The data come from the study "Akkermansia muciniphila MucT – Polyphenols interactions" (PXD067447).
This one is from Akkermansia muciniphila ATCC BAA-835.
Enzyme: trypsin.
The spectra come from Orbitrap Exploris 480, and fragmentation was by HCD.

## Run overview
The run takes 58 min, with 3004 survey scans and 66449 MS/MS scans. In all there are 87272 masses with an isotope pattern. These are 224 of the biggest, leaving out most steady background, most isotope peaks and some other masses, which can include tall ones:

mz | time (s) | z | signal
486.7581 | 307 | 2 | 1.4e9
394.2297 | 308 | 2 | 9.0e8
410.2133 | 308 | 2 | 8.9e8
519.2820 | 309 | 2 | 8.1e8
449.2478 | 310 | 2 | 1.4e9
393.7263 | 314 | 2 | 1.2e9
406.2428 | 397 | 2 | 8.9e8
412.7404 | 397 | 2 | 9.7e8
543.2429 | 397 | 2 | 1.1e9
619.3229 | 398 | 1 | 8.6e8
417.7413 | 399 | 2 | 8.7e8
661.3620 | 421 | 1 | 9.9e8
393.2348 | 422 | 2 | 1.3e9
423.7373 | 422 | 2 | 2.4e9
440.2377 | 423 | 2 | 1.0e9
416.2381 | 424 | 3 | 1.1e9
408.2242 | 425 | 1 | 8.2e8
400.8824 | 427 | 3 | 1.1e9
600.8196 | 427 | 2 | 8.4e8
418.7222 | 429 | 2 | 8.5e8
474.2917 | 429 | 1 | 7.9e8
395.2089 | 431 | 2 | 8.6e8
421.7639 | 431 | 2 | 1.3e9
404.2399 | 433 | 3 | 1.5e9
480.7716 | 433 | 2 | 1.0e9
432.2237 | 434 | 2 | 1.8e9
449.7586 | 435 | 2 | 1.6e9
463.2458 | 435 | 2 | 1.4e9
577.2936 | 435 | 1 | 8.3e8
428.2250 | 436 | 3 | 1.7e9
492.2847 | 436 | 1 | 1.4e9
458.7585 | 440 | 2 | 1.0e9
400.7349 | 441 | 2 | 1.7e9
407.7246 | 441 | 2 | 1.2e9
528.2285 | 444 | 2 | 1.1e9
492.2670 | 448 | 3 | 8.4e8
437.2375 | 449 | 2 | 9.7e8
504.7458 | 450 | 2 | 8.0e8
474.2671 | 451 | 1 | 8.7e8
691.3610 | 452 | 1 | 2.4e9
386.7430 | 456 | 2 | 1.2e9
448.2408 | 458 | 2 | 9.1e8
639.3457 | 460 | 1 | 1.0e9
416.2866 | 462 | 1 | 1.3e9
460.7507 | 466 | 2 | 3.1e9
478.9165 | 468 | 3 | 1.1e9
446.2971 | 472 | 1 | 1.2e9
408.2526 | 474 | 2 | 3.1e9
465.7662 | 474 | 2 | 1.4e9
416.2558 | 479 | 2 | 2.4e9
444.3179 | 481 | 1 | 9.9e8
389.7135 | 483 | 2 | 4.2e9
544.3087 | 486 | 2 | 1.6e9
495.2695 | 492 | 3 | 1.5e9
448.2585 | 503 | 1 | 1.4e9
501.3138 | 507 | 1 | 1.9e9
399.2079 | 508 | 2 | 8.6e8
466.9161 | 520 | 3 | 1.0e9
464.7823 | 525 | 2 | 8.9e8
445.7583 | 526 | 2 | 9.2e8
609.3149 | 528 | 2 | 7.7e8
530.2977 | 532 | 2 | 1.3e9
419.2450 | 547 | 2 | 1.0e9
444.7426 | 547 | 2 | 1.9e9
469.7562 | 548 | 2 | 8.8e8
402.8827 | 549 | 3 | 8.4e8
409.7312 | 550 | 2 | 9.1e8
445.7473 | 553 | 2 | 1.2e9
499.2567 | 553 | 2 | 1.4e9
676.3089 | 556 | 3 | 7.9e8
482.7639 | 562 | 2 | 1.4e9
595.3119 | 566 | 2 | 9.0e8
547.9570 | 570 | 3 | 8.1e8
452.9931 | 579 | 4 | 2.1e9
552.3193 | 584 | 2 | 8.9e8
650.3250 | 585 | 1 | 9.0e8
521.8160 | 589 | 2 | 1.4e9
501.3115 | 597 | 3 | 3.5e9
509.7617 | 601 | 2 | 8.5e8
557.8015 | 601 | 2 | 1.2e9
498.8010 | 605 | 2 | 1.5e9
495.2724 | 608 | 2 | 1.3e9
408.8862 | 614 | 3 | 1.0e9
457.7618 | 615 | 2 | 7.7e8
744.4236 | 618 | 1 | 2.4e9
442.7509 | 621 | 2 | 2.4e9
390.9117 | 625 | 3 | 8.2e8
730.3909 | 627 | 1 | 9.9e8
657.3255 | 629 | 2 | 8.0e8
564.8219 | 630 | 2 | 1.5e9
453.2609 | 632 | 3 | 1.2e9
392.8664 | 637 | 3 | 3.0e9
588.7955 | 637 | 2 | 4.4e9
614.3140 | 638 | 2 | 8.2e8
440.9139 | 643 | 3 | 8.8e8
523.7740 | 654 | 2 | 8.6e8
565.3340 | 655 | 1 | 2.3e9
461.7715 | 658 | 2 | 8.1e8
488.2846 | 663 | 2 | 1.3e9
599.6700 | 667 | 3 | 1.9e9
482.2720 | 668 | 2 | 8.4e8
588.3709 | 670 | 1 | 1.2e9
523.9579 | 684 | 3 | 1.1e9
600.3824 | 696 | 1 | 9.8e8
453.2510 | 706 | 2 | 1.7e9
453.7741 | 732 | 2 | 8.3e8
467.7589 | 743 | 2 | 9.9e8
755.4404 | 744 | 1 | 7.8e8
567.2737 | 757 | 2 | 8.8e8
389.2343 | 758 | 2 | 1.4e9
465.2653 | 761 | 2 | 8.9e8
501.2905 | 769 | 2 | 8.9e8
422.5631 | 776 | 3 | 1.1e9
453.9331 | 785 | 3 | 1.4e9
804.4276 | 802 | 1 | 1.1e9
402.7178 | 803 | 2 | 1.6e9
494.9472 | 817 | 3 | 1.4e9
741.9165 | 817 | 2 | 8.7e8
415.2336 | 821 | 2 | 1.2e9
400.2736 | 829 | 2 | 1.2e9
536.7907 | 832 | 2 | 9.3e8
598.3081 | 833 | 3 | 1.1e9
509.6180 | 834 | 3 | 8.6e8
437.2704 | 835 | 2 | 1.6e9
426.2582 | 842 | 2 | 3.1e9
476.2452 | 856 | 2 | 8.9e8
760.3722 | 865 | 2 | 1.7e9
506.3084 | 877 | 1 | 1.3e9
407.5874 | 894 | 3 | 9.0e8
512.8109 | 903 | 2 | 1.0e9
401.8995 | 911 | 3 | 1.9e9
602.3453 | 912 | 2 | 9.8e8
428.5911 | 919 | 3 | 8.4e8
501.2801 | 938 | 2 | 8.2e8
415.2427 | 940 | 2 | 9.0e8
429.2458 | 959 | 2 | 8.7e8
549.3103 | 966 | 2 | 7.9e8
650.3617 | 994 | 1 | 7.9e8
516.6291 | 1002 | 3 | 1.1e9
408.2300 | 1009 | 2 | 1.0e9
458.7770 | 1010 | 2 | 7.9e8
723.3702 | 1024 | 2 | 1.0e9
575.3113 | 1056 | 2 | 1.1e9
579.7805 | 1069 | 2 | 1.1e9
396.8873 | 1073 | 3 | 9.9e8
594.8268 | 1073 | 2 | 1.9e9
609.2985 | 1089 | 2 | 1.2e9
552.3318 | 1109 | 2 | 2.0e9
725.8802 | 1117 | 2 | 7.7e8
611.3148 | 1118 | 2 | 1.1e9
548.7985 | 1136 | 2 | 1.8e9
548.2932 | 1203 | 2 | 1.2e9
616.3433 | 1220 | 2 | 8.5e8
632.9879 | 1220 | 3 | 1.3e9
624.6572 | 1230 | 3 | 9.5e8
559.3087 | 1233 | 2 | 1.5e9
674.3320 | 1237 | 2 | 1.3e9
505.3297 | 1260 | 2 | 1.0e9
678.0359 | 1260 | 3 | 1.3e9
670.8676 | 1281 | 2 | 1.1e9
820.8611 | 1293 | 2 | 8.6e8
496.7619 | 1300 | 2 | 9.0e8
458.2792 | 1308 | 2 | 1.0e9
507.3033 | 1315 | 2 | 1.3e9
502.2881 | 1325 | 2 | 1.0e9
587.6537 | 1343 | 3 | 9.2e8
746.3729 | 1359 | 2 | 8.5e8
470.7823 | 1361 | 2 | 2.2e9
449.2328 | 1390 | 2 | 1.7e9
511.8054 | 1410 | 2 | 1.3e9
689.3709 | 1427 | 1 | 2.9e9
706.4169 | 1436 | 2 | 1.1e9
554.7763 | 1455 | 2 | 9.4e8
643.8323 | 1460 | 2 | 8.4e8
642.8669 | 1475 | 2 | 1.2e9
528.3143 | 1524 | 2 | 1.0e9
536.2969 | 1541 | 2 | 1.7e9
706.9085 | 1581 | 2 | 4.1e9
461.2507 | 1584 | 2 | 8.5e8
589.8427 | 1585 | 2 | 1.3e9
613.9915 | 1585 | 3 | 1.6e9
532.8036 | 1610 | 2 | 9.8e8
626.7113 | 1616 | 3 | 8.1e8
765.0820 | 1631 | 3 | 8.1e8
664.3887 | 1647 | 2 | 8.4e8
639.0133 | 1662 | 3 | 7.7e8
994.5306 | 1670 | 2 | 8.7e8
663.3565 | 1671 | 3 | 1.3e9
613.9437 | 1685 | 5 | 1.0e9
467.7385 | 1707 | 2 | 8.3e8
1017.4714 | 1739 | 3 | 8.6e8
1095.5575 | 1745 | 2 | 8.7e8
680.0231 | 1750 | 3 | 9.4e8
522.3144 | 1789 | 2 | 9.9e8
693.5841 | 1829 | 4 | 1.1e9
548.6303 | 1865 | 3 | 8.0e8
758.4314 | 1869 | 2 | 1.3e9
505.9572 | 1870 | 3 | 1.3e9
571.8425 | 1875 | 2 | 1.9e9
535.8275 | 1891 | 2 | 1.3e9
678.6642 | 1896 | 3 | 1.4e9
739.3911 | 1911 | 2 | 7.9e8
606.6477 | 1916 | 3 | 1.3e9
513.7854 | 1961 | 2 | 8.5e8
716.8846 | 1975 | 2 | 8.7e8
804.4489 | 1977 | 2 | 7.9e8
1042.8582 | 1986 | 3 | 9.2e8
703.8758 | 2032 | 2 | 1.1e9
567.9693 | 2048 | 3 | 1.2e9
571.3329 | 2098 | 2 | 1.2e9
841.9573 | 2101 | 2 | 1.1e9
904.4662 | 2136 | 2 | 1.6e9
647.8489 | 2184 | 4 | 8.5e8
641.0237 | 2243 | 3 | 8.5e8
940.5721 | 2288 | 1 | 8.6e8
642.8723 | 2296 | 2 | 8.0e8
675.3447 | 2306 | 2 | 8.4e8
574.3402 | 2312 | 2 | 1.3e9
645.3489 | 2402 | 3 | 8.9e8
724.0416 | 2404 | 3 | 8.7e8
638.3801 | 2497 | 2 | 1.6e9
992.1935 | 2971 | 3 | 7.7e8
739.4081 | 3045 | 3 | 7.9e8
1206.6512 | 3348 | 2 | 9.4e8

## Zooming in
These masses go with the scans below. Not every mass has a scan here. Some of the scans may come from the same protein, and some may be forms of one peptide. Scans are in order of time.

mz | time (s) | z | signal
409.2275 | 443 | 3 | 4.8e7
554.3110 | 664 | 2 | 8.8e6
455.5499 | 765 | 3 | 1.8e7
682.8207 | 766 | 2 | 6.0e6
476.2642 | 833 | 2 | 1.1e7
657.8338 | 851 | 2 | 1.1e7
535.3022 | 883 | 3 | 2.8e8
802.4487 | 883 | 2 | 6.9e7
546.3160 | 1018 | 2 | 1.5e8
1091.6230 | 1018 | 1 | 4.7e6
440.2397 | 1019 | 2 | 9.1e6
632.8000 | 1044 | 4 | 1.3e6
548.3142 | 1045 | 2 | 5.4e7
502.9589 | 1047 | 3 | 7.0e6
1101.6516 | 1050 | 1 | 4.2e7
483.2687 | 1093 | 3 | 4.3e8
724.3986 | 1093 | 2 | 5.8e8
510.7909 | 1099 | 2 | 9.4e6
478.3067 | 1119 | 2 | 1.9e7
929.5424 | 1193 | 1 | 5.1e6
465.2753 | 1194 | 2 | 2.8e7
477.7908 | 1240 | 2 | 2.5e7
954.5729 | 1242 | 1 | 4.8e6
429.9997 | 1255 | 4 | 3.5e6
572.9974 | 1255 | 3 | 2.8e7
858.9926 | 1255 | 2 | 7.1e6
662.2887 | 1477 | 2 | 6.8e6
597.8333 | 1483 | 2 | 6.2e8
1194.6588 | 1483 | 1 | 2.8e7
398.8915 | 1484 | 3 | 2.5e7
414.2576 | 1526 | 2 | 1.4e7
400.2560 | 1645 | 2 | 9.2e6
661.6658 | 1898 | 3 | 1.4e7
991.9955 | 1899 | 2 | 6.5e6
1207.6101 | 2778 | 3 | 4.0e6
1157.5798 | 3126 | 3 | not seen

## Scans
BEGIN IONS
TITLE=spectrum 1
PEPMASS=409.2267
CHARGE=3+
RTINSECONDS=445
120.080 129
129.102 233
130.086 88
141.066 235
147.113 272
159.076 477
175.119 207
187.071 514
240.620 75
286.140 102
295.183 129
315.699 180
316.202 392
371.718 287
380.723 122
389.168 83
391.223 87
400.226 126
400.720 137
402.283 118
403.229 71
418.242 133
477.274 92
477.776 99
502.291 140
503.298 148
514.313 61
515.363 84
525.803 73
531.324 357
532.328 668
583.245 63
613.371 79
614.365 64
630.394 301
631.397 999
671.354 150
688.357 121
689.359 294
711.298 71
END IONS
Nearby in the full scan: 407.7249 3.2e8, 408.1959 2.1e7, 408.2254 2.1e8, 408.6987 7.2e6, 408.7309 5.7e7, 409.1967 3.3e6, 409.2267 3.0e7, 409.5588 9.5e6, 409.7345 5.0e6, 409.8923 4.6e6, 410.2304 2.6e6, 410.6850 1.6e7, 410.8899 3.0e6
Interpretation: RHADCQIVKR, 90%
Marked peaks: 175.12 y1, 240.62 b4++, 402.28 y3, 515.36 y4, 583.25 b5, 711.30 b6

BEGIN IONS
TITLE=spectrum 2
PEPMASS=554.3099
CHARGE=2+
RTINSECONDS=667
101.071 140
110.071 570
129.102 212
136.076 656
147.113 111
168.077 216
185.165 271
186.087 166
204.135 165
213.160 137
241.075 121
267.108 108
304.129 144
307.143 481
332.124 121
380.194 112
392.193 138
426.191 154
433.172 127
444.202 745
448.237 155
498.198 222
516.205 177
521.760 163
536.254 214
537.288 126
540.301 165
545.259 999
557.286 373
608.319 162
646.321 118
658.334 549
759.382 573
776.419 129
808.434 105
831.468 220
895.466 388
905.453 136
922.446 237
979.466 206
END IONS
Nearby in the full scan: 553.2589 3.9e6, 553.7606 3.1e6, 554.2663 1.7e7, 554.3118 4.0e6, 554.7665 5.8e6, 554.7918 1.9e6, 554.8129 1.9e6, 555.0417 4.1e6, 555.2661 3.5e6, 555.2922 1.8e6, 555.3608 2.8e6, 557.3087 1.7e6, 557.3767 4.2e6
Interpretation: VLSSLASM[Oxidation]KR, 90%
Marked peaks: 185.17 a2, 213.16 b2, 448.24 y8++, 608.32 y5, 808.43 y7, 831.47 y8-CH4SO, 895.47 y8
Apparently also in the isolation window: QGYTTIHCGK [z=2] - 147.11 y1, 186.09 b2, 204.14 y2, 307.14 y3, 444.20 y4, 557.29 y5, 658.33 y6, 759.38 y7, 922.45 y8, 979.47 y9

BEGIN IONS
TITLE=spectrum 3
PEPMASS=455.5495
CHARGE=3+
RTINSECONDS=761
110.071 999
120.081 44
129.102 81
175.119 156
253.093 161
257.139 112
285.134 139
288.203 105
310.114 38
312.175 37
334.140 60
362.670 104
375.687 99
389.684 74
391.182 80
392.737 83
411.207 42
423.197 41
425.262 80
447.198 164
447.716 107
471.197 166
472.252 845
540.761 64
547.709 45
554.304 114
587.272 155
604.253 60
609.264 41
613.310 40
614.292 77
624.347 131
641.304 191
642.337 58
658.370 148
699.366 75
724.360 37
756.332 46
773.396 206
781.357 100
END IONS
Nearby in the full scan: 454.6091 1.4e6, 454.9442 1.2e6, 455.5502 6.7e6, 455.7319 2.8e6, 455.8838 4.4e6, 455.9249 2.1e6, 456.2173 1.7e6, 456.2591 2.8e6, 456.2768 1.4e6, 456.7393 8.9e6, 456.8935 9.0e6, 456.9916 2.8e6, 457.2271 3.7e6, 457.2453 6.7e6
Interpretation: HFADIGHDPAER, 99%
Marked peaks: 110.07 immonium H, 120.08 immonium F, 175.12 y1, 253.09 internal HD, 257.14 a2, 285.13 b2, 310.11 internal GHD, 334.14 internal FAD, 362.67 y6++, 389.68 b7++, 391.18 y7++, 423.20 internal DIGH, 447.20 b8++, 471.20 b4, 472.25 y4, 540.76 y10++, 587.27 y5, 613.31 a6, 614.29 y11++, 641.30 b6, 781.36 y7

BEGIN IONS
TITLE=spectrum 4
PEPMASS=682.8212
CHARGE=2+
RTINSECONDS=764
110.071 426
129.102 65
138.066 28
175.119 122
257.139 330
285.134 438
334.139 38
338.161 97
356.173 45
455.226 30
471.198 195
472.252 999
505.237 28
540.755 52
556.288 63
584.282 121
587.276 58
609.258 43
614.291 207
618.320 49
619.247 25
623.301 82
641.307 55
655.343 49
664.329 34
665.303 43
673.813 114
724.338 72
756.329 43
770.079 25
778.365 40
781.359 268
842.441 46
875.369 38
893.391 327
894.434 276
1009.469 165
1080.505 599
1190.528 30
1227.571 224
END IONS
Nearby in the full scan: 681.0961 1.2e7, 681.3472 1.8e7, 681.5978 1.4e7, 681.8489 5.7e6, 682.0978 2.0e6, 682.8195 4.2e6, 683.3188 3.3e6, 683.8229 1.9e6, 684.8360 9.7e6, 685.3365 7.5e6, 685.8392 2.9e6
The same neutral mass as scan 3, at another charge and at about the same time. Recurring here: that scan's b4, b6, y1, y4, y5, y7, y10++ and y11++.
Interpretation: HFADIGHDPAER, 99%
Marked peaks: 110.07 immonium H, 175.12 y1, 257.14 a2, 285.13 b2, 334.14 internal FAD, 338.16 b3-H2O, 356.17 b3, 455.23 y4-NH3, 471.20 b4, 472.25 y4, 505.24 y9++, 540.76 y10++, 556.29 a5, 584.28 b5, 587.28 y5, 614.29 y11++, 623.30 b6-H2O, 641.31 b6, 673.81 precursor-H2O++, 724.34 y6, 778.37 b7, 781.36 y7, 875.37 b8-H2O, 893.39 b8, 894.43 y8, 1009.47 y9, 1080.51 y10, 1190.53 b11, 1227.57 y11

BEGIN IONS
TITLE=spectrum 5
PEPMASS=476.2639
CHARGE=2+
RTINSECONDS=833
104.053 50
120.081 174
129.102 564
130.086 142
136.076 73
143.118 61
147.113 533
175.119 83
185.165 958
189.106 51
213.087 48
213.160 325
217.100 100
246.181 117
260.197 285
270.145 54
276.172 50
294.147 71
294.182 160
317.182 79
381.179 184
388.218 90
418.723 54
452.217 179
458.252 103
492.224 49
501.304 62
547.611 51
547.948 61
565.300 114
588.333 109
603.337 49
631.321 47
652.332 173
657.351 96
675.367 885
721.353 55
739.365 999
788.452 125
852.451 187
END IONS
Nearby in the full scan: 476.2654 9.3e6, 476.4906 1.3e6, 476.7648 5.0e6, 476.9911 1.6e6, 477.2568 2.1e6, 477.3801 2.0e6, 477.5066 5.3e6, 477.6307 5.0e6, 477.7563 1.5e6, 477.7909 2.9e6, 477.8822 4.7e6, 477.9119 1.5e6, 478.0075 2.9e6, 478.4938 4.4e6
Compared with scan 2, the neutral mass is about 156.09 Da lighter. The peaks in common include scan 2's b2. Moved by the same mass: scan 2's y5 to 452.22 (y4 here), y7 to 652.33 (y6 here), y8 to 739.37 (y7 here).
Interpretation: VLSSLASM[Oxidation]K, 99%
Marked peaks: 104.05 immonium M, 129.10 y1-H2O, 130.09 y1-NH3, 147.11 y1, 185.17 a2, 213.16 b2, 294.15 y2, 317.18 y3-CH4SO, 381.18 y3, 388.22 y4-CH4SO, 452.22 y4, 501.30 y5-CH4SO, 565.30 y5, 588.33 y6-CH4SO, 652.33 y6, 675.37 y7-CH4SO, 721.35 y7-H2O, 739.37 y7, 788.45 y8-CH4SO, 852.45 y8

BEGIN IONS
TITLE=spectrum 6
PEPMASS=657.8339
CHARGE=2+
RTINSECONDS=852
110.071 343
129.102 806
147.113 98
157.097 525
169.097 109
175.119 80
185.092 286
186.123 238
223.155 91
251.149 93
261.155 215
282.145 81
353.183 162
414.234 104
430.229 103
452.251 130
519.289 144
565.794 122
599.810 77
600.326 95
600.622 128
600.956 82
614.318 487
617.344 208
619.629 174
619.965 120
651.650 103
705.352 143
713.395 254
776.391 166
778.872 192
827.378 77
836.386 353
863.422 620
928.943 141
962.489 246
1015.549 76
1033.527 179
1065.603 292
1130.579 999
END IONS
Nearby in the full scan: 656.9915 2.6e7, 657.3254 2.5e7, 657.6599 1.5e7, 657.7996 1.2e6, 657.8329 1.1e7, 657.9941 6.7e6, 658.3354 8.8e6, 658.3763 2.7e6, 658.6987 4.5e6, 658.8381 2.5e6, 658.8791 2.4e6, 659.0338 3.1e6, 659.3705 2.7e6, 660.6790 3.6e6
Interpretation: SPPAVSAADSSAVR, 99%
Marked peaks: 157.10 a2, 169.10 internal PA, 175.12 y1, 185.09 b2, 282.15 b3, 353.18 b4, 452.25 b5, 519.29 y5, 565.79 y12++, 614.32 y13++, 705.35 y7, 776.39 y8, 863.42 y9, 962.49 y10, 1033.53 y11, 1130.58 y12

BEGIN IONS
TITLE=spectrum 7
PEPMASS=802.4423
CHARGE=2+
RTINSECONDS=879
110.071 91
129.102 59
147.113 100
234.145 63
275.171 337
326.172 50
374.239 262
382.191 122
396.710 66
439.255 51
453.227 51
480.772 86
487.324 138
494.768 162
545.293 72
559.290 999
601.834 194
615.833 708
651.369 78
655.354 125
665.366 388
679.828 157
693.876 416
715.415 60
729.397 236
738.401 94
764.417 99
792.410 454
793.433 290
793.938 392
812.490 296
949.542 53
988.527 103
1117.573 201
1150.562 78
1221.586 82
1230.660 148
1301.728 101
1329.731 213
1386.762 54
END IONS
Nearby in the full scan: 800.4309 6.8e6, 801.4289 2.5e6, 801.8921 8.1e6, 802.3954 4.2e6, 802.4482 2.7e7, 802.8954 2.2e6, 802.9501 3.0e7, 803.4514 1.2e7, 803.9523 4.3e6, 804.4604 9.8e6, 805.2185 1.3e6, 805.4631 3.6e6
Interpretation: REALGQHPVEIVGAK, 90%
Marked peaks: 110.07 immonium H, 129.10 y1-H2O, 147.11 y1, 275.17 y3, 326.17 internal PVE, 374.24 y4, 396.71 b7++, 439.26 internal PVEI, 487.32 y5, 494.77 b9++, 559.29 b10++, 615.83 b11++, 651.37 y13-NH3++, 655.35 b6, 665.37 b12++, 693.88 b13++, 729.40 b14++, 764.42 a7, 792.41 b7, 793.94 precursor-NH3++, 812.49 y8, 949.54 y9, 988.53 b9, 1117.57 b10, 1230.66 b11, 1301.73 y13-NH3, 1329.73 b12, 1386.76 b13

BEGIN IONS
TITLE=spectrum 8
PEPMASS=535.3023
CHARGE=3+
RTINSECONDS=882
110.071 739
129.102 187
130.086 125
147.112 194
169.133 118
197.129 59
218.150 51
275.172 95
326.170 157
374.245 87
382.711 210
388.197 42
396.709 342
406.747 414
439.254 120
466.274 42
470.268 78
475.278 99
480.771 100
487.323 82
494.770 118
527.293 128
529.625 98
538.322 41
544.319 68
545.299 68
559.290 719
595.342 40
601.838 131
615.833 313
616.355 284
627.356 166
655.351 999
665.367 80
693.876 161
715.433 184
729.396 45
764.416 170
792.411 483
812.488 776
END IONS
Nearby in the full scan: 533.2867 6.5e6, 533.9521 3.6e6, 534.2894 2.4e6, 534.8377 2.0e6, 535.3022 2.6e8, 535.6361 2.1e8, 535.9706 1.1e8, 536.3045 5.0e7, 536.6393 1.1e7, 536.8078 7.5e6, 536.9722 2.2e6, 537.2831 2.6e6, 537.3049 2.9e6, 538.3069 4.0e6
Same neutral mass as scan 7, at another charge and at about the same time. The peaks in common include that scan's b11++, b12++, b13++, b14++, y1, y3, y5 and y8.
Interpretation: REALGQHPVEIVGAK, 99%
Marked peaks: 110.07 immonium H, 129.10 y1-H2O, 130.09 y1-NH3, 147.11 y1, 169.13 internal PV-CO, 197.13 internal PV, 218.15 y2, 275.17 y3, 326.17 internal PVE, 388.20 b7-NH3++, 396.71 b7++, 406.75 y8++, 439.25 internal PVEI, 466.27 y9-H2O++, 470.27 b4, 475.28 y9++, 487.32 y5, 494.77 b9++, 527.29 b5, 529.63 precursor-NH3+++, 538.32 internal PVEIV, 559.29 b10++, 595.34 internal PVEIVG, 615.83 b11++, 627.36 a6, 655.35 b6, 665.37 b12++, 693.88 b13++, 715.43 y7, 729.40 b14++, 764.42 a7, 792.41 b7, 812.49 y8

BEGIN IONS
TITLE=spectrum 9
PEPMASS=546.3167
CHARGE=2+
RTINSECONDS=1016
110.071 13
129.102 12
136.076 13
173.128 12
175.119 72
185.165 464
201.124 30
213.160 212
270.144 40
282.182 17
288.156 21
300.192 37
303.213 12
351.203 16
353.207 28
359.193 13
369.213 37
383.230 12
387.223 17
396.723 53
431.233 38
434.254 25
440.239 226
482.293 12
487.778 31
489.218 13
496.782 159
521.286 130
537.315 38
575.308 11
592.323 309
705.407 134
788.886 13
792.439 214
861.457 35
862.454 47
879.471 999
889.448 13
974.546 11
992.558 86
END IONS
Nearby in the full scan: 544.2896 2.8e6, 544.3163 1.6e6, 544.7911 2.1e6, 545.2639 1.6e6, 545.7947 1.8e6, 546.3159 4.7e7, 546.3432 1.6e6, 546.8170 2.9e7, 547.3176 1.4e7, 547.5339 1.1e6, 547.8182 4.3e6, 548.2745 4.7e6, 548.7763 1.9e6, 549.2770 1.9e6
Against scan 2, the neutral mass is about 15.99 Da lighter. The peaks in common include scan 2's b2. Moved by the same mass, divided by the ion's charge: that scan's y5 to 592.32, y7 to 792.44, y8 to 879.47, y8++ to 440.24.
Interpretation: VLSSLASMKR, 99%
Marked peaks: 173.13 internal LS-CO, 175.12 y1, 185.17 a2, 201.12 internal LS, 213.16 b2, 282.18 b3-H2O, 288.16 y5-NH3++, 300.19 b3, 303.21 y2, 353.21 y6++, 359.19 internal SSLA, 369.21 b4-H2O, 387.22 b4, 396.72 y7++, 431.23 y8-H2O++, 434.25 y3, 440.24 y8++, 482.29 b5-H2O, 487.78 y9-H2O++, 496.78 y9++, 521.29 y4, 537.32 precursor-H2O++, 592.32 y5, 705.41 y6, 792.44 y7, 861.46 y8-H2O, 879.47 y8, 974.55 y9-H2O, 992.56 y9

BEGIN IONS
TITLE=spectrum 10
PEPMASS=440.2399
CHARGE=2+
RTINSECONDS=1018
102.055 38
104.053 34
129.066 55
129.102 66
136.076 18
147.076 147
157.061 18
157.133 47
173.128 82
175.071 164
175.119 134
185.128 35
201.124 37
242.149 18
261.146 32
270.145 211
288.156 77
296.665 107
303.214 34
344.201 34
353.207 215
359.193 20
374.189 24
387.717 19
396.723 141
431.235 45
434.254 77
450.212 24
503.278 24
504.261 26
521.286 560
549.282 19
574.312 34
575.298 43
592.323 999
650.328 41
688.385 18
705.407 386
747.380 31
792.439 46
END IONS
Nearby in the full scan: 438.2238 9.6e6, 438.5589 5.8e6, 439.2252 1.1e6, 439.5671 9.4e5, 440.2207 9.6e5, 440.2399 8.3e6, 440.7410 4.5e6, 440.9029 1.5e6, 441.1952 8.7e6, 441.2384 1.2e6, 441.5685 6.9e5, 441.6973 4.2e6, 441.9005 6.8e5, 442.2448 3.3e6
Relative to scan 9, the neutral mass is about 212.15 Da lighter. The two peak together, so the shorter may have broken off the longer in the ion source. The peaks in common include that scan's y2, y3, y4, y5, y6, y6++, y7 and y7++. Shifted by that mass: scan 9's b4 to 175.07 (b2 here).
Interpretation: SSLASMKR, 99%
Marked peaks: 104.05 immonium M, 147.08 a2, 157.06 b2-H2O, 157.13 internal LA-CO, 173.13 internal SL-CO, 175.07 b2, 175.12 y1, 185.13 internal LA, 201.12 internal SL, 261.15 y4++, 270.15 b3-H2O, 288.16 b3, 296.67 y5++, 303.21 y2, 344.20 y6-H2O++, 353.21 y6++, 359.19 b4, 387.72 y7-H2O++, 396.72 y7++, 431.24 precursor-H2O++, 434.25 y3, 503.28 y4-H2O, 504.26 y4-NH3, 521.29 y4, 574.31 y5-H2O, 575.30 y5-NH3, 592.32 y5, 688.39 y6-NH3, 705.41 y6, 792.44 y7

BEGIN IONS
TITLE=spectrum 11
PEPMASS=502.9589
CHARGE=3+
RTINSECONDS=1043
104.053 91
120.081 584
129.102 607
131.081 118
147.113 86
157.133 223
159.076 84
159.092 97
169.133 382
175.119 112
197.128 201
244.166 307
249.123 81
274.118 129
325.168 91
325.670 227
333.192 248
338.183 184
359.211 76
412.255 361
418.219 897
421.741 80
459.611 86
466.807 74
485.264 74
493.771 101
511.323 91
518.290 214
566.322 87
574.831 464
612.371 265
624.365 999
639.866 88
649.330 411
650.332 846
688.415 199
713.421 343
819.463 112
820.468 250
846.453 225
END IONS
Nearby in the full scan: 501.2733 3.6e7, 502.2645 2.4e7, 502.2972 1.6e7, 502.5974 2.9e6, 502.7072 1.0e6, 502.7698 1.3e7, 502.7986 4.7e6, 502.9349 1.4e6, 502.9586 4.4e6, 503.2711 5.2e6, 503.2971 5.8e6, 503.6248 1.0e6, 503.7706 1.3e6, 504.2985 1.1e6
Interpretation: MKVLSSLASMKRR, 90%
Marked peaks: 104.05 immonium M, 175.12 y1, 359.21 b3, 518.29 y9++, 566.32 y10-NH3++, 574.83 y10++, 624.37 y11++, 688.42 y12++

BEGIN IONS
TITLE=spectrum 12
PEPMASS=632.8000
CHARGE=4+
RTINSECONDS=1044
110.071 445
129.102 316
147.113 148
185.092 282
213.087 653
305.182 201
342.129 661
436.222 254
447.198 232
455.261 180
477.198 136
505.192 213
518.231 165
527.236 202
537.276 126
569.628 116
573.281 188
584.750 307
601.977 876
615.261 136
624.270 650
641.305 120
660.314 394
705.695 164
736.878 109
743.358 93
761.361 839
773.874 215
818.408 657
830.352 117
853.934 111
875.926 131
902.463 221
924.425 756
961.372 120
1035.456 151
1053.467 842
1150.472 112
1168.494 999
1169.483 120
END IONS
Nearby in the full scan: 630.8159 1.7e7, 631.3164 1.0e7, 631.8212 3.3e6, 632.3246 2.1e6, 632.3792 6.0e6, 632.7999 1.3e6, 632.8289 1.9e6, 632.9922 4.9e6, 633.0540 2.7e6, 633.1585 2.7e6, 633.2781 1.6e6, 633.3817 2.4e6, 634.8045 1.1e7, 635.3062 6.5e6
Interpretation: HFADIGHDPAERTTTYENVQAR, 60%
Marked peaks: 110.07 immonium H, 447.20 b8++, 641.31 b6, 761.36 y13-NH3++, 818.41 y14++, 875.93 y15++

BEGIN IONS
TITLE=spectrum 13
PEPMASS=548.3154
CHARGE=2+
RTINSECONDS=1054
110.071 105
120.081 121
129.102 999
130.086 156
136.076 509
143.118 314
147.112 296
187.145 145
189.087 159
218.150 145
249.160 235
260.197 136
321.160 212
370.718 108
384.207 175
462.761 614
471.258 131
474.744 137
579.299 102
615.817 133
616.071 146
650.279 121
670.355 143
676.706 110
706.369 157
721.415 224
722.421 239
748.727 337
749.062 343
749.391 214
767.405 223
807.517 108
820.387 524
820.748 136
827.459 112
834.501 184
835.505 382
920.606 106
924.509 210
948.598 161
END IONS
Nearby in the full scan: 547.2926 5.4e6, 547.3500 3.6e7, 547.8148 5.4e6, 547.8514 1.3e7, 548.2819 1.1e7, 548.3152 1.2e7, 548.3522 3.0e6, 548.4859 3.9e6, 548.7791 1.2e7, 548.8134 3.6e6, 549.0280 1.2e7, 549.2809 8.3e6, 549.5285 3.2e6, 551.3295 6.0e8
Interpretation: GIPSHIETLK as its M+1 isotope, 90%
Marked peaks: 110.07 immonium H, 129.10 y1-H2O, 130.09 y1-NH3, 143.12 a2, 147.11 y1, 260.20 y2, 370.72 y6++, 462.76 y8++, 722.42 y6-H2O, 827.46 y7, 924.51 y8

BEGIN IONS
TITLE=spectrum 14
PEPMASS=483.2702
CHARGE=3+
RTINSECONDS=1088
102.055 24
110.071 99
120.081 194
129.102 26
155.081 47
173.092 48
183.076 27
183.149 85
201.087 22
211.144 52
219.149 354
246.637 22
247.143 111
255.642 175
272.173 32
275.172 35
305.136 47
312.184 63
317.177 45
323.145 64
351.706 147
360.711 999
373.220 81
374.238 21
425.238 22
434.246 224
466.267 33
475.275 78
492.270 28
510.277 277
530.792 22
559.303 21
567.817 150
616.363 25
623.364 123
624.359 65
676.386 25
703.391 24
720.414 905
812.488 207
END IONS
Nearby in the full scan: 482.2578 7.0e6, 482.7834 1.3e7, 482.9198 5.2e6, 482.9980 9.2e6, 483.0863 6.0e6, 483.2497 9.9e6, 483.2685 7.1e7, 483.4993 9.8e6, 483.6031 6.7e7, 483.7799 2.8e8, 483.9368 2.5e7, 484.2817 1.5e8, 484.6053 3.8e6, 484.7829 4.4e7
Relative to scan 7, the neutral mass is about 156.08 Da lighter. Shared peaks include scan 7's y3, y4 and y8.
Interpretation: EALGQHPVEIVGAK, 99%
Marked peaks: 102.06 a1, 110.07 immonium H, 129.10 y1-H2O, 173.09 a2, 183.08 b2-H2O, 201.09 b2, 275.17 y3, 374.24 y4, 466.27 y9-H2O++, 475.28 y9++, 530.79 y10-NH3++, 559.30 y11-NH3++, 567.82 y11++, 616.36 y6, 624.36 y12++, 812.49 y8
Apparently also in the isolation window: VFPLHTPR [z=2] - 247.14 b2, 272.17 y2, 373.22 y3, 510.28 y4, 623.36 y5, 720.41 y6

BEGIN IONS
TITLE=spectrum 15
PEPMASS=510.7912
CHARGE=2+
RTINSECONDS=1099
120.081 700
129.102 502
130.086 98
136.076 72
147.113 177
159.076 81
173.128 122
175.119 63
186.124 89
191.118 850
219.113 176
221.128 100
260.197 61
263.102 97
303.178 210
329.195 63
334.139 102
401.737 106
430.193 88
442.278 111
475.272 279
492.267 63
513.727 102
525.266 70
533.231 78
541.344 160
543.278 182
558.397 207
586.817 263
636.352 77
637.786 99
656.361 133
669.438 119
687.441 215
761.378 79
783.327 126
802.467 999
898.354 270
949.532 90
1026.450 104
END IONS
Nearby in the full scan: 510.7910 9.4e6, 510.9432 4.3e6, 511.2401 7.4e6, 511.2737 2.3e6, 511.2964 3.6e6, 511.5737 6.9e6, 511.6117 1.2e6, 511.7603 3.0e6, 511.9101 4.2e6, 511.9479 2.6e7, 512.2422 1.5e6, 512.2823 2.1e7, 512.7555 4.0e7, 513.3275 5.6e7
Interpretation: AFDEGKILK, 99%
Marked peaks: 120.08 immonium F, 129.10 y1-H2O, 130.09 y1-NH3, 147.11 y1, 186.12 internal GK, 191.12 a2, 219.11 b2, 260.20 y2, 263.10 internal FD, 334.14 b3, 401.74 y7++, 430.19 internal DEGK, 475.27 y8++, 558.40 y5, 687.44 y6, 761.38 b7, 802.47 y7, 949.53 y8
Apparently also in the isolation window: GSITFKDSYDDQR [z=3] - 175.12 y1, 303.18 y2, 533.23 y4, 783.33 y6, 898.35 y7, 1026.45 y8

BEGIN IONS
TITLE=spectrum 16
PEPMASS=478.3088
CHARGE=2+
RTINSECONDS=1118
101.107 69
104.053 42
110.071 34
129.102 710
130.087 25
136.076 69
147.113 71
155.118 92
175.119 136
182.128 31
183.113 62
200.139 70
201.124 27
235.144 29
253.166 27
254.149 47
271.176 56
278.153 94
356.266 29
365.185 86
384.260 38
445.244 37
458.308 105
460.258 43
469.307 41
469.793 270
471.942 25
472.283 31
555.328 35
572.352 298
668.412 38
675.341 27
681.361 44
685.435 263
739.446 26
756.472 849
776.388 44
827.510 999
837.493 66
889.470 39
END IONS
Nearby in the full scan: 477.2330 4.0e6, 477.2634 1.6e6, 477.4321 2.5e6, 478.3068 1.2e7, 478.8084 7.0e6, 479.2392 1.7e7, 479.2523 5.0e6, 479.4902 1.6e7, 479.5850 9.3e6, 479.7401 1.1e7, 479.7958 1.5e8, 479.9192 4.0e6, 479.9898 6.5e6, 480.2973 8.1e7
Interpretation: KAALNGLLR, 99%
Marked peaks: 101.11 a1, 175.12 y1, 182.13 b2-H2O, 183.11 b2-NH3, 200.14 b2, 253.17 b3-H2O, 254.15 b3-NH3, 271.18 b3, 356.27 a4, 384.26 b4, 458.31 y4, 469.79 precursor-NH3++, 555.33 b6, 572.35 y5, 668.41 b7, 685.44 y6, 739.45 y7-NH3, 756.47 y7, 827.51 y8

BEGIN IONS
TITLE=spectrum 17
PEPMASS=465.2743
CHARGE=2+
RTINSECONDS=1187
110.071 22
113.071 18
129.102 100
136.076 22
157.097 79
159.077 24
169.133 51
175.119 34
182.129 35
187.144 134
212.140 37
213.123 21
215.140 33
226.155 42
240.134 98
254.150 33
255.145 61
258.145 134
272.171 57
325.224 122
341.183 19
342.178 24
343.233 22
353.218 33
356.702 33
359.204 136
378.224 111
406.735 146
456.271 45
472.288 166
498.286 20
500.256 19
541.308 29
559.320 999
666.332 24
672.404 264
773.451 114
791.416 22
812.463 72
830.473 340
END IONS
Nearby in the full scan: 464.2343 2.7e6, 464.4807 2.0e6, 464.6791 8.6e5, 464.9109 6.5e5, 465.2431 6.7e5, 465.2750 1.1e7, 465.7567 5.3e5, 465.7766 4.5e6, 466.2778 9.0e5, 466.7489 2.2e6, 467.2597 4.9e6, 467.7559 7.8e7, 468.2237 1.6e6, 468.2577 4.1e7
Interpretation: VGTISLSPR, 99%
Marked peaks: 129.10 a2, 157.10 b2, 159.08 internal GT, 175.12 y1, 187.14 internal TI-CO, 215.14 internal TI, 240.13 b3-H2O, 255.15 y2-NH3, 258.15 b3, 272.17 y2, 342.18 y3-NH3, 353.22 b4-H2O, 359.20 y3, 378.22 y7-H2O++, 406.74 y8-H2O++, 456.27 precursor-H2O++, 472.29 y4, 541.31 y5-H2O, 559.32 y5, 672.40 y6, 773.45 y7, 812.46 y8-H2O, 830.47 y8

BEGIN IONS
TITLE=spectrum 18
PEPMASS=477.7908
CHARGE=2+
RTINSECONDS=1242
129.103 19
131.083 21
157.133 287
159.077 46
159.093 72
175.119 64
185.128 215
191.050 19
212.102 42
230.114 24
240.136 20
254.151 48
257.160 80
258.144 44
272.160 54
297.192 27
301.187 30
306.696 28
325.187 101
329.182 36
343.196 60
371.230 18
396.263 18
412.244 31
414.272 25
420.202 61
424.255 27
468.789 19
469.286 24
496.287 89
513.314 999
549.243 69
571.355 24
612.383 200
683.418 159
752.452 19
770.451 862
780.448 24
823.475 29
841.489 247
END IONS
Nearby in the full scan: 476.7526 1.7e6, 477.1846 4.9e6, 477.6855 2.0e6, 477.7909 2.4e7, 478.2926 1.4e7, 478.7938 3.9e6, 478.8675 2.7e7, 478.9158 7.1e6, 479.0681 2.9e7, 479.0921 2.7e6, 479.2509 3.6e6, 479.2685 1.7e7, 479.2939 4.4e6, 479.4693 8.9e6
Interpretation: LASAVPQLR, 99%
Marked peaks: 131.08 internal AS-CO, 157.13 a2, 159.08 internal AS, 175.12 y1, 185.13 b2, 212.10 internal ASA-H2O, 230.11 internal ASA, 240.14 internal SAV-H2O, 254.15 b3-H2O, 257.16 y4++, 258.14 internal SAV, 272.16 b3, 306.70 y5++, 325.19 b4-H2O, 329.18 internal ASAV, 343.20 b4, 412.24 y8-H2O++, 424.26 b5-H2O, 468.79 precursor-H2O++, 496.29 y4-NH3, 513.31 y4, 612.38 y5, 683.42 y6, 770.45 y7, 823.48 y8-H2O, 841.49 y8

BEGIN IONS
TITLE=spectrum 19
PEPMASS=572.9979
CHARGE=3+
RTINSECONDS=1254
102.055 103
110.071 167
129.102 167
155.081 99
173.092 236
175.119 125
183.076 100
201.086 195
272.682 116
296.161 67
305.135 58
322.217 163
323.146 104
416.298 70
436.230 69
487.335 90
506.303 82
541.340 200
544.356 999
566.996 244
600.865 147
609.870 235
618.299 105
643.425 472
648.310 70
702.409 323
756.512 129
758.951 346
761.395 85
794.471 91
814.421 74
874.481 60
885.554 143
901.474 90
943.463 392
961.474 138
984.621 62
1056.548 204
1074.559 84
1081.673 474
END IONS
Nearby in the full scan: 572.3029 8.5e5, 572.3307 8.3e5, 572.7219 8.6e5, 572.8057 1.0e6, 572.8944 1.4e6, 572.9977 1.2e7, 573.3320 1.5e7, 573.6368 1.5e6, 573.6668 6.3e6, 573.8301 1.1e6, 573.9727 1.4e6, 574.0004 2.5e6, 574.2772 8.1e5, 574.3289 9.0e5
Relative to scan 14, the neutral mass is about 269.18 Da heavier. Recurring here: scan 14's b2. Moved by the same mass, divided by the ion's charge: that scan's y3 to 544.36 (y5 here), y4 to 643.43 (y6 here), y6 to 885.55 (y8 here), y8 to 1081.67 (y10 here), y9++ to 609.87 (y11++ here).
Interpretation: EALGQHPVEIVGAKIR, 99%
Marked peaks: 102.06 a1, 110.07 immonium H, 173.09 a2, 175.12 y1, 183.08 b2-H2O, 201.09 b2, 272.68 y5++, 296.16 b3-H2O, 322.22 y6++, 323.15 internal GQH, 416.30 y3, 436.23 internal LGQH, 487.34 y4, 506.30 y14+++, 541.34 y10++, 544.36 y5, 567.00 precursor-H2O+++, 600.87 y11-H2O++, 609.87 y11++, 618.30 b6-H2O, 643.43 y6, 702.41 y13++, 756.51 y7, 758.95 y14++, 794.47 y15++, 814.42 b8-H2O, 885.55 y8, 943.46 b9-H2O, 961.47 b9, 984.62 y9, 1056.55 b10-H2O, 1074.56 b10, 1081.67 y10

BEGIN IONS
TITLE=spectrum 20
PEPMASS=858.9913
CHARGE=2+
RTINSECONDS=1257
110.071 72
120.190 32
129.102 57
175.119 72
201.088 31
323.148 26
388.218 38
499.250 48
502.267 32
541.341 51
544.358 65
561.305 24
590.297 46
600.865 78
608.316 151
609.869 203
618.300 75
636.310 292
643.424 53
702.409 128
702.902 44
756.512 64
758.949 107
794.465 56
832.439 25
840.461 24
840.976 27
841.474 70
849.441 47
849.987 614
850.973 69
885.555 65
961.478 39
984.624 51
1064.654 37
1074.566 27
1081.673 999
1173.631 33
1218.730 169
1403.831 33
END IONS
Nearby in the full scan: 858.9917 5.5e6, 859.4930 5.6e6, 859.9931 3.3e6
The same neutral mass as scan 19, in a different charge state and at about the same time. Shared peaks include scan 19's y8, y9, y10, y10++, y11++, y13++, y14++ and y15++.
Interpretation: EALGQHPVEIVGAKIR, 99%
Marked peaks: 110.07 immonium H, 175.12 y1, 201.09 b2, 323.15 internal GQH, 499.25 b5, 541.34 y10++, 544.36 y5, 600.87 y11-H2O++, 608.32 a6, 609.87 y11++, 618.30 b6-H2O, 636.31 b6, 643.42 y6, 702.41 y13++, 756.51 y7, 758.95 y14++, 794.47 y15++, 832.44 b8, 849.99 precursor-H2O++, 885.56 y8, 961.48 b9, 984.62 y9, 1064.65 y10-NH3, 1074.57 b10, 1081.67 y10, 1173.63 b11, 1218.73 y11, 1403.83 y13

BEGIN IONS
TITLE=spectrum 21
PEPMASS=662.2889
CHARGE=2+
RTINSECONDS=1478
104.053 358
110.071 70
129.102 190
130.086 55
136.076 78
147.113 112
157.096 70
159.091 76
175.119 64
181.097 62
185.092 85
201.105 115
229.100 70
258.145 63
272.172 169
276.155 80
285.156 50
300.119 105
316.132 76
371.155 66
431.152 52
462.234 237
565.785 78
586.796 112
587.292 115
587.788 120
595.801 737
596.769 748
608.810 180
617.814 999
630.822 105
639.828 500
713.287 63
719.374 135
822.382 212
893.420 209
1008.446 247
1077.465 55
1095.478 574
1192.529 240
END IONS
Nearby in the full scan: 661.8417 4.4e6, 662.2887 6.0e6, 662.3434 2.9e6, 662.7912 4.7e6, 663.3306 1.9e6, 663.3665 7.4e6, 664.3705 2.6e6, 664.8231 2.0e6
Interpretation: MPSDACGTVWEK, 99%
Marked peaks: 104.05 immonium M, 129.10 y1-H2O, 130.09 y1-NH3, 147.11 y1, 157.10 internal PS-CO, 159.09 immonium W, 185.09 internal PS, 201.11 a2, 229.10 b2, 258.15 y2-H2O, 276.16 y2, 300.12 internal PSD, 316.13 b3, 371.16 internal PSDA, 462.23 y3, 596.77 y11++, 719.37 y6, 822.38 y7, 893.42 y8, 1008.45 y9, 1077.47 y10-H2O, 1095.48 y10, 1192.53 y11

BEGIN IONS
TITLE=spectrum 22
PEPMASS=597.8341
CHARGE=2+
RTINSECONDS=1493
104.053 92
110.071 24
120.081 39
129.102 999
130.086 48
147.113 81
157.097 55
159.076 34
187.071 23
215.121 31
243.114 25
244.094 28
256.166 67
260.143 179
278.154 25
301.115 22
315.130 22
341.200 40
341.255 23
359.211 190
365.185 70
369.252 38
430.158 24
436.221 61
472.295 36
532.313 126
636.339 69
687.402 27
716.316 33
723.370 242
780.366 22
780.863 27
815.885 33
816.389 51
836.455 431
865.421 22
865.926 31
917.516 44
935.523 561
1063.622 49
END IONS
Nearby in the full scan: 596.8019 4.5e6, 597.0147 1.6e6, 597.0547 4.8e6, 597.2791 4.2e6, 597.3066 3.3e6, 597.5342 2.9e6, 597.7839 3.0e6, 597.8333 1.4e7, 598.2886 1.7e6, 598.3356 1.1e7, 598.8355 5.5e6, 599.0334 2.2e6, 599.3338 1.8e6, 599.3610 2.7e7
Interpretation: MKVLSSLASMK, 99%
Marked peaks: 104.05 immonium M, 129.10 y1-H2O, 130.09 y1-NH3, 147.11 y1, 159.08 internal AS, 243.11 b2-NH3, 260.14 b2, 278.15 y2, 341.20 b3-H2O, 341.26 internal KVL, 359.21 b3, 365.19 y3, 436.22 y4, 472.30 b4, 532.31 y10++, 636.34 y6, 723.37 y7, 836.46 y8, 917.52 b9, 935.52 y9, 1063.62 y10

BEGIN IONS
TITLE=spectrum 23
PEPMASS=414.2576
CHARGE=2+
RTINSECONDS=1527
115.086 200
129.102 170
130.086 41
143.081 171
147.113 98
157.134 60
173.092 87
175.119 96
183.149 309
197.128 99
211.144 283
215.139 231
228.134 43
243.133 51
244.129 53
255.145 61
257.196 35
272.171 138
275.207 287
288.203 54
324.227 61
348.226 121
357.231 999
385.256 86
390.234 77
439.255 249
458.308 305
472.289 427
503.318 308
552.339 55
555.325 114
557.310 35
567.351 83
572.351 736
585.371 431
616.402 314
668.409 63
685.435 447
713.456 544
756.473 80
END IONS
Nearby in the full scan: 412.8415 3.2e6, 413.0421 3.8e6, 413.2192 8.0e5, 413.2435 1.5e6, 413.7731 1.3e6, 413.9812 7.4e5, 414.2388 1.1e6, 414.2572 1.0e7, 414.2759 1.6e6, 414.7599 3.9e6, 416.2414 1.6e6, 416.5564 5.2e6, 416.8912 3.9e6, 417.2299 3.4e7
Compared with scan 16, this peptide measures about 128.10 Da lighter. Shared peaks include scan 16's y1, y4, y5, y6 and y7.
Interpretation: AALNGLLR, 99%
Marked peaks: 115.09 a2, 143.08 b2, 175.12 y1, 288.20 y2, 458.31 y4, 555.33 y5-NH3, 572.35 y5, 668.41 y6-NH3, 685.44 y6, 756.47 y7

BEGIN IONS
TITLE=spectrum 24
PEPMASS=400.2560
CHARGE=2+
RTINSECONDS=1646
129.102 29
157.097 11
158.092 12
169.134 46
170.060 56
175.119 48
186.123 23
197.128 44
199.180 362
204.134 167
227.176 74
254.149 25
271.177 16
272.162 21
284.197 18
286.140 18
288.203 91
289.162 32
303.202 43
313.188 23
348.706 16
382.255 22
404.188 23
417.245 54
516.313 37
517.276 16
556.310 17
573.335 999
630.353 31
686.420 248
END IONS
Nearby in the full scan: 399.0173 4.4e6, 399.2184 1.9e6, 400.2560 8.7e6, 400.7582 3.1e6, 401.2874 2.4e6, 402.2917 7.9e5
Interpretation: LLGVELR, 99%
Marked peaks: 129.10 internal GV-CO, 157.10 internal GV, 158.09 y1-NH3, 175.12 y1, 199.18 a2, 227.18 b2, 271.18 y2-NH3, 284.20 b3, 286.14 internal GVE, 288.20 y2, 417.25 y3, 516.31 y4, 556.31 y5-NH3, 573.34 y5, 686.42 y6

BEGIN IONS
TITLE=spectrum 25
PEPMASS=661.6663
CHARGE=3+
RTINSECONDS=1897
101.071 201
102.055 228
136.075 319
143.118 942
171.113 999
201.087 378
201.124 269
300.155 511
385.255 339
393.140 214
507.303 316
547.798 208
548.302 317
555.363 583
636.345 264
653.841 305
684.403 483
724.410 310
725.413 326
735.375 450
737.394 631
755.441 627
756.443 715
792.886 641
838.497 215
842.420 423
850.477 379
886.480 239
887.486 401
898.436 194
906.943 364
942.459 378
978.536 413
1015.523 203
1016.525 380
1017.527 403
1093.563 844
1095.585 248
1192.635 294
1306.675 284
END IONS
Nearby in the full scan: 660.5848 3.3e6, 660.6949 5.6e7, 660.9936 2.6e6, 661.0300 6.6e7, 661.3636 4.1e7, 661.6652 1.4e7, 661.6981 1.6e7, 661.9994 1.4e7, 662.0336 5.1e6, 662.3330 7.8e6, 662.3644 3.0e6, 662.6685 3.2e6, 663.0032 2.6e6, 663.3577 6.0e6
Interpretation: VAEVDYNVDQLTEGFRK, 99%
Marked peaks: 101.07 immonium Q, 102.06 immonium E, 136.08 immonium Y, 143.12 a2, 171.11 b2, 201.09 internal AE, 300.16 b3, 393.14 internal DYN, 507.30 y4, 636.35 y5, 653.84 y11++, 735.38 y12++, 737.39 y6, 792.89 y13++, 842.42 y14++, 850.48 y7, 898.44 y15-NH3++, 906.94 y15++, 942.46 y16++, 978.54 y8, 1093.56 y9, 1192.64 y10, 1306.68 y11
Apparently also in the isolation window: KRPLNDLQEMAEGLPIR [z=3] - 385.26 y3, 555.36 y5, 684.40 y6, 724.41 b6, 755.44 y7, 886.48 y8, 1015.52 y9

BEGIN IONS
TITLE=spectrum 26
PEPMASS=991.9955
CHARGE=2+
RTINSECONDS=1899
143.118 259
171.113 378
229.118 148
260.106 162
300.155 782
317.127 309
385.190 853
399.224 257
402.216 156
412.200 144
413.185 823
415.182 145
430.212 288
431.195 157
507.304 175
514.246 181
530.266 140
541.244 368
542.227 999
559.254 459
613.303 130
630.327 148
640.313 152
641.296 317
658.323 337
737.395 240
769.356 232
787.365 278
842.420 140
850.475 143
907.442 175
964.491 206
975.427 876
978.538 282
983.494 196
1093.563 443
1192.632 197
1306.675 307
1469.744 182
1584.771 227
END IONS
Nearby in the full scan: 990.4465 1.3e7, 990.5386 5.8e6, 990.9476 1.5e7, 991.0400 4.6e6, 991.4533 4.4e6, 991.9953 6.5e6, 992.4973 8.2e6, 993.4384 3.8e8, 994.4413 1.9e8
The same neutral mass as scan 25, at another charge and at about the same time. Shared peaks include scan 25's y4, y6, y7, y8, y9, y10, y11 and y14++.
Interpretation: VAEVDYNVDQLTEGFRK, 99%
Marked peaks: 143.12 a2, 171.11 b2, 300.16 b3, 399.22 b4, 415.18 internal AEVD, 507.30 y4, 514.25 b5, 737.40 y6, 842.42 y14++, 850.48 y7, 978.54 y8, 1093.56 y9, 1192.63 y10, 1306.68 y11, 1469.74 y12, 1584.77 y13

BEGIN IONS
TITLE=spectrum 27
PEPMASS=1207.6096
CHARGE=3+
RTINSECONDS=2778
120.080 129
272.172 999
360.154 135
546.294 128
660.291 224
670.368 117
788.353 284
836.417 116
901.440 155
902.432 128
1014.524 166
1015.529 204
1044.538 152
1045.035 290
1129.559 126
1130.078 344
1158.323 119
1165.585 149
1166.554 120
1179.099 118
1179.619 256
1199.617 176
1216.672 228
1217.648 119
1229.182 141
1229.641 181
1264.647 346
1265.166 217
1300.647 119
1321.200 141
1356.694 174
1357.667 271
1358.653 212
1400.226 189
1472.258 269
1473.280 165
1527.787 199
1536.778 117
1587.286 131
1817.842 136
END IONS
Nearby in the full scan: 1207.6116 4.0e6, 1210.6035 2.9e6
Interpretation: FTEATEGSGTIAVVGLPFLHEDALYNTAAVVQSGR, 60%
Marked peaks: 120.08 immonium F, 360.15 b3-H2O, 546.29 y5, 1014.52 b20++, 1044.54 y19++, 1045.04 y19++ M+1, 1129.56 y21++, 1165.59 y11, 1179.10 y22++, 1358.65 b26-NH3++, 1527.79 y30-NH3++

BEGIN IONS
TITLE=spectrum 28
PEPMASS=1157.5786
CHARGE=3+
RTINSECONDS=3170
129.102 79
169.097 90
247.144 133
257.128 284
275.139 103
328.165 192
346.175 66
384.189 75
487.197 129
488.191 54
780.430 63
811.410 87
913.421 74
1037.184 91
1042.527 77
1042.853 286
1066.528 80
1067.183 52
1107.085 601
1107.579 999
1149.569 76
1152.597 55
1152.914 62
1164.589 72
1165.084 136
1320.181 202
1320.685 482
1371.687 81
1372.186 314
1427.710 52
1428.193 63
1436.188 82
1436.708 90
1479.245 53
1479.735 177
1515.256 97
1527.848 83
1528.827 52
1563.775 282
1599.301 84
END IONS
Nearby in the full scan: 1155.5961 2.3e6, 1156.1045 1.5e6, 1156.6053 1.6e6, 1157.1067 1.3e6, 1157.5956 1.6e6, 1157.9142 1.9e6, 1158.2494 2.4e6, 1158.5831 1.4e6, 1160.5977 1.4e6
Interpretation: unknown

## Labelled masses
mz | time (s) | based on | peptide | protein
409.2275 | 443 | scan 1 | RHADCQIVKR | rpmJ
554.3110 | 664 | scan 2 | VLSSLASM[Oxidation]KR | rpmJ
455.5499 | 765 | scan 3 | HFADIGHDPAER | nadE
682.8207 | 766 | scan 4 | HFADIGHDPAER | nadE
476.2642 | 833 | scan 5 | VLSSLASM[Oxidation]K | rpmJ
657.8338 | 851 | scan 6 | SPPAVSAADSSAVR | Beta-lactamase (B2UM78)
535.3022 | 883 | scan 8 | REALGQHPVEIVGAK | ilvC
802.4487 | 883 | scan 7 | REALGQHPVEIVGAK | ilvC
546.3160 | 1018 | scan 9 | VLSSLASMKR | rpmJ
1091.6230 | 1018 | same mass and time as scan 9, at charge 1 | VLSSLASMKR | rpmJ
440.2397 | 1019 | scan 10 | SSLASMKR | rpmJ
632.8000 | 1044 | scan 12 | HFADIGHDPAERTTTYENVQAR (uncertain) | nadE, if the peptide is right
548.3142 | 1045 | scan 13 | GIPSHIETLK as its M+1 isotope | -
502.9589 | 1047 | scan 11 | MKVLSSLASMKRR | rpmJ
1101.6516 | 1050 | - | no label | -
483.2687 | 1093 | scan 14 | EALGQHPVEIVGAK | ilvC
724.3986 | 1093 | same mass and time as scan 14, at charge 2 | EALGQHPVEIVGAK | ilvC
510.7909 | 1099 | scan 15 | AFDEGKILK | Beta-lactamase (B2UM78)
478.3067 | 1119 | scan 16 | KAALNGLLR | nadE
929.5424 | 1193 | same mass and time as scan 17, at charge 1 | VGTISLSPR | nadE
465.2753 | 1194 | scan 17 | VGTISLSPR | nadE
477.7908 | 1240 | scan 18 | LASAVPQLR | nadE
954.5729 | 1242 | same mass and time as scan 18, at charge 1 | LASAVPQLR | nadE
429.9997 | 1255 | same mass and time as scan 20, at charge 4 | EALGQHPVEIVGAKIR | ilvC
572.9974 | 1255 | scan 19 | EALGQHPVEIVGAKIR | ilvC
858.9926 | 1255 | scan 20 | EALGQHPVEIVGAKIR | ilvC
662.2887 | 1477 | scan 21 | MPSDACGTVWEK | nadE
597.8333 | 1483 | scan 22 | MKVLSSLASMK | rpmJ
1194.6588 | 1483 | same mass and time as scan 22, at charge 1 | MKVLSSLASMK | rpmJ
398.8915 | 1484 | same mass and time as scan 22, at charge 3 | MKVLSSLASMK | rpmJ
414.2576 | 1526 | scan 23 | AALNGLLR | nadE
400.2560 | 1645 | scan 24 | LLGVELR | nadE
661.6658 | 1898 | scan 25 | VAEVDYNVDQLTEGFRK | nadE
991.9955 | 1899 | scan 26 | VAEVDYNVDQLTEGFRK | nadE
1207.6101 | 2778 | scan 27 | FTEATEGSGTIAVVGLPFLHEDALYNTAAVVQSGR (uncertain) | nadE, if the peptide is right
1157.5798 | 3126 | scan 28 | no label | -

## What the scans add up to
- Scans 1, 2, 5, 9, 10, 11 and 22: 6 peptides of Large ribosomal subunit protein bL36 (rpmJ, B2ULH4). These scans cover residues 91-112 of its 144 residues.
- Scans 3, 4, 16, 17, 18, 21, 23, 24, 25 and 26: 8 peptides of Glutamine-dependent NAD(+) synthetase (nadE, B2UPI0). These scans cover residues 7-32, 64-72, 410-416, 427-438, 615-623 and 628-639 of its 644 residues. Scans 12 and 27 may belong here too.
- Scans 6 and 15: 2 peptides of Beta-lactamase (Amuc_0183, B2UM78). These scans cover residues 25-38 and 198-206 of its 306 residues.
- Scans 7, 8, 14, 19 and 20: 3 peptides of Ketol-acid reductoisomerase (NADP(+)) (ilvC, B2URB8). These scans cover residues 304-320 of its 326 residues.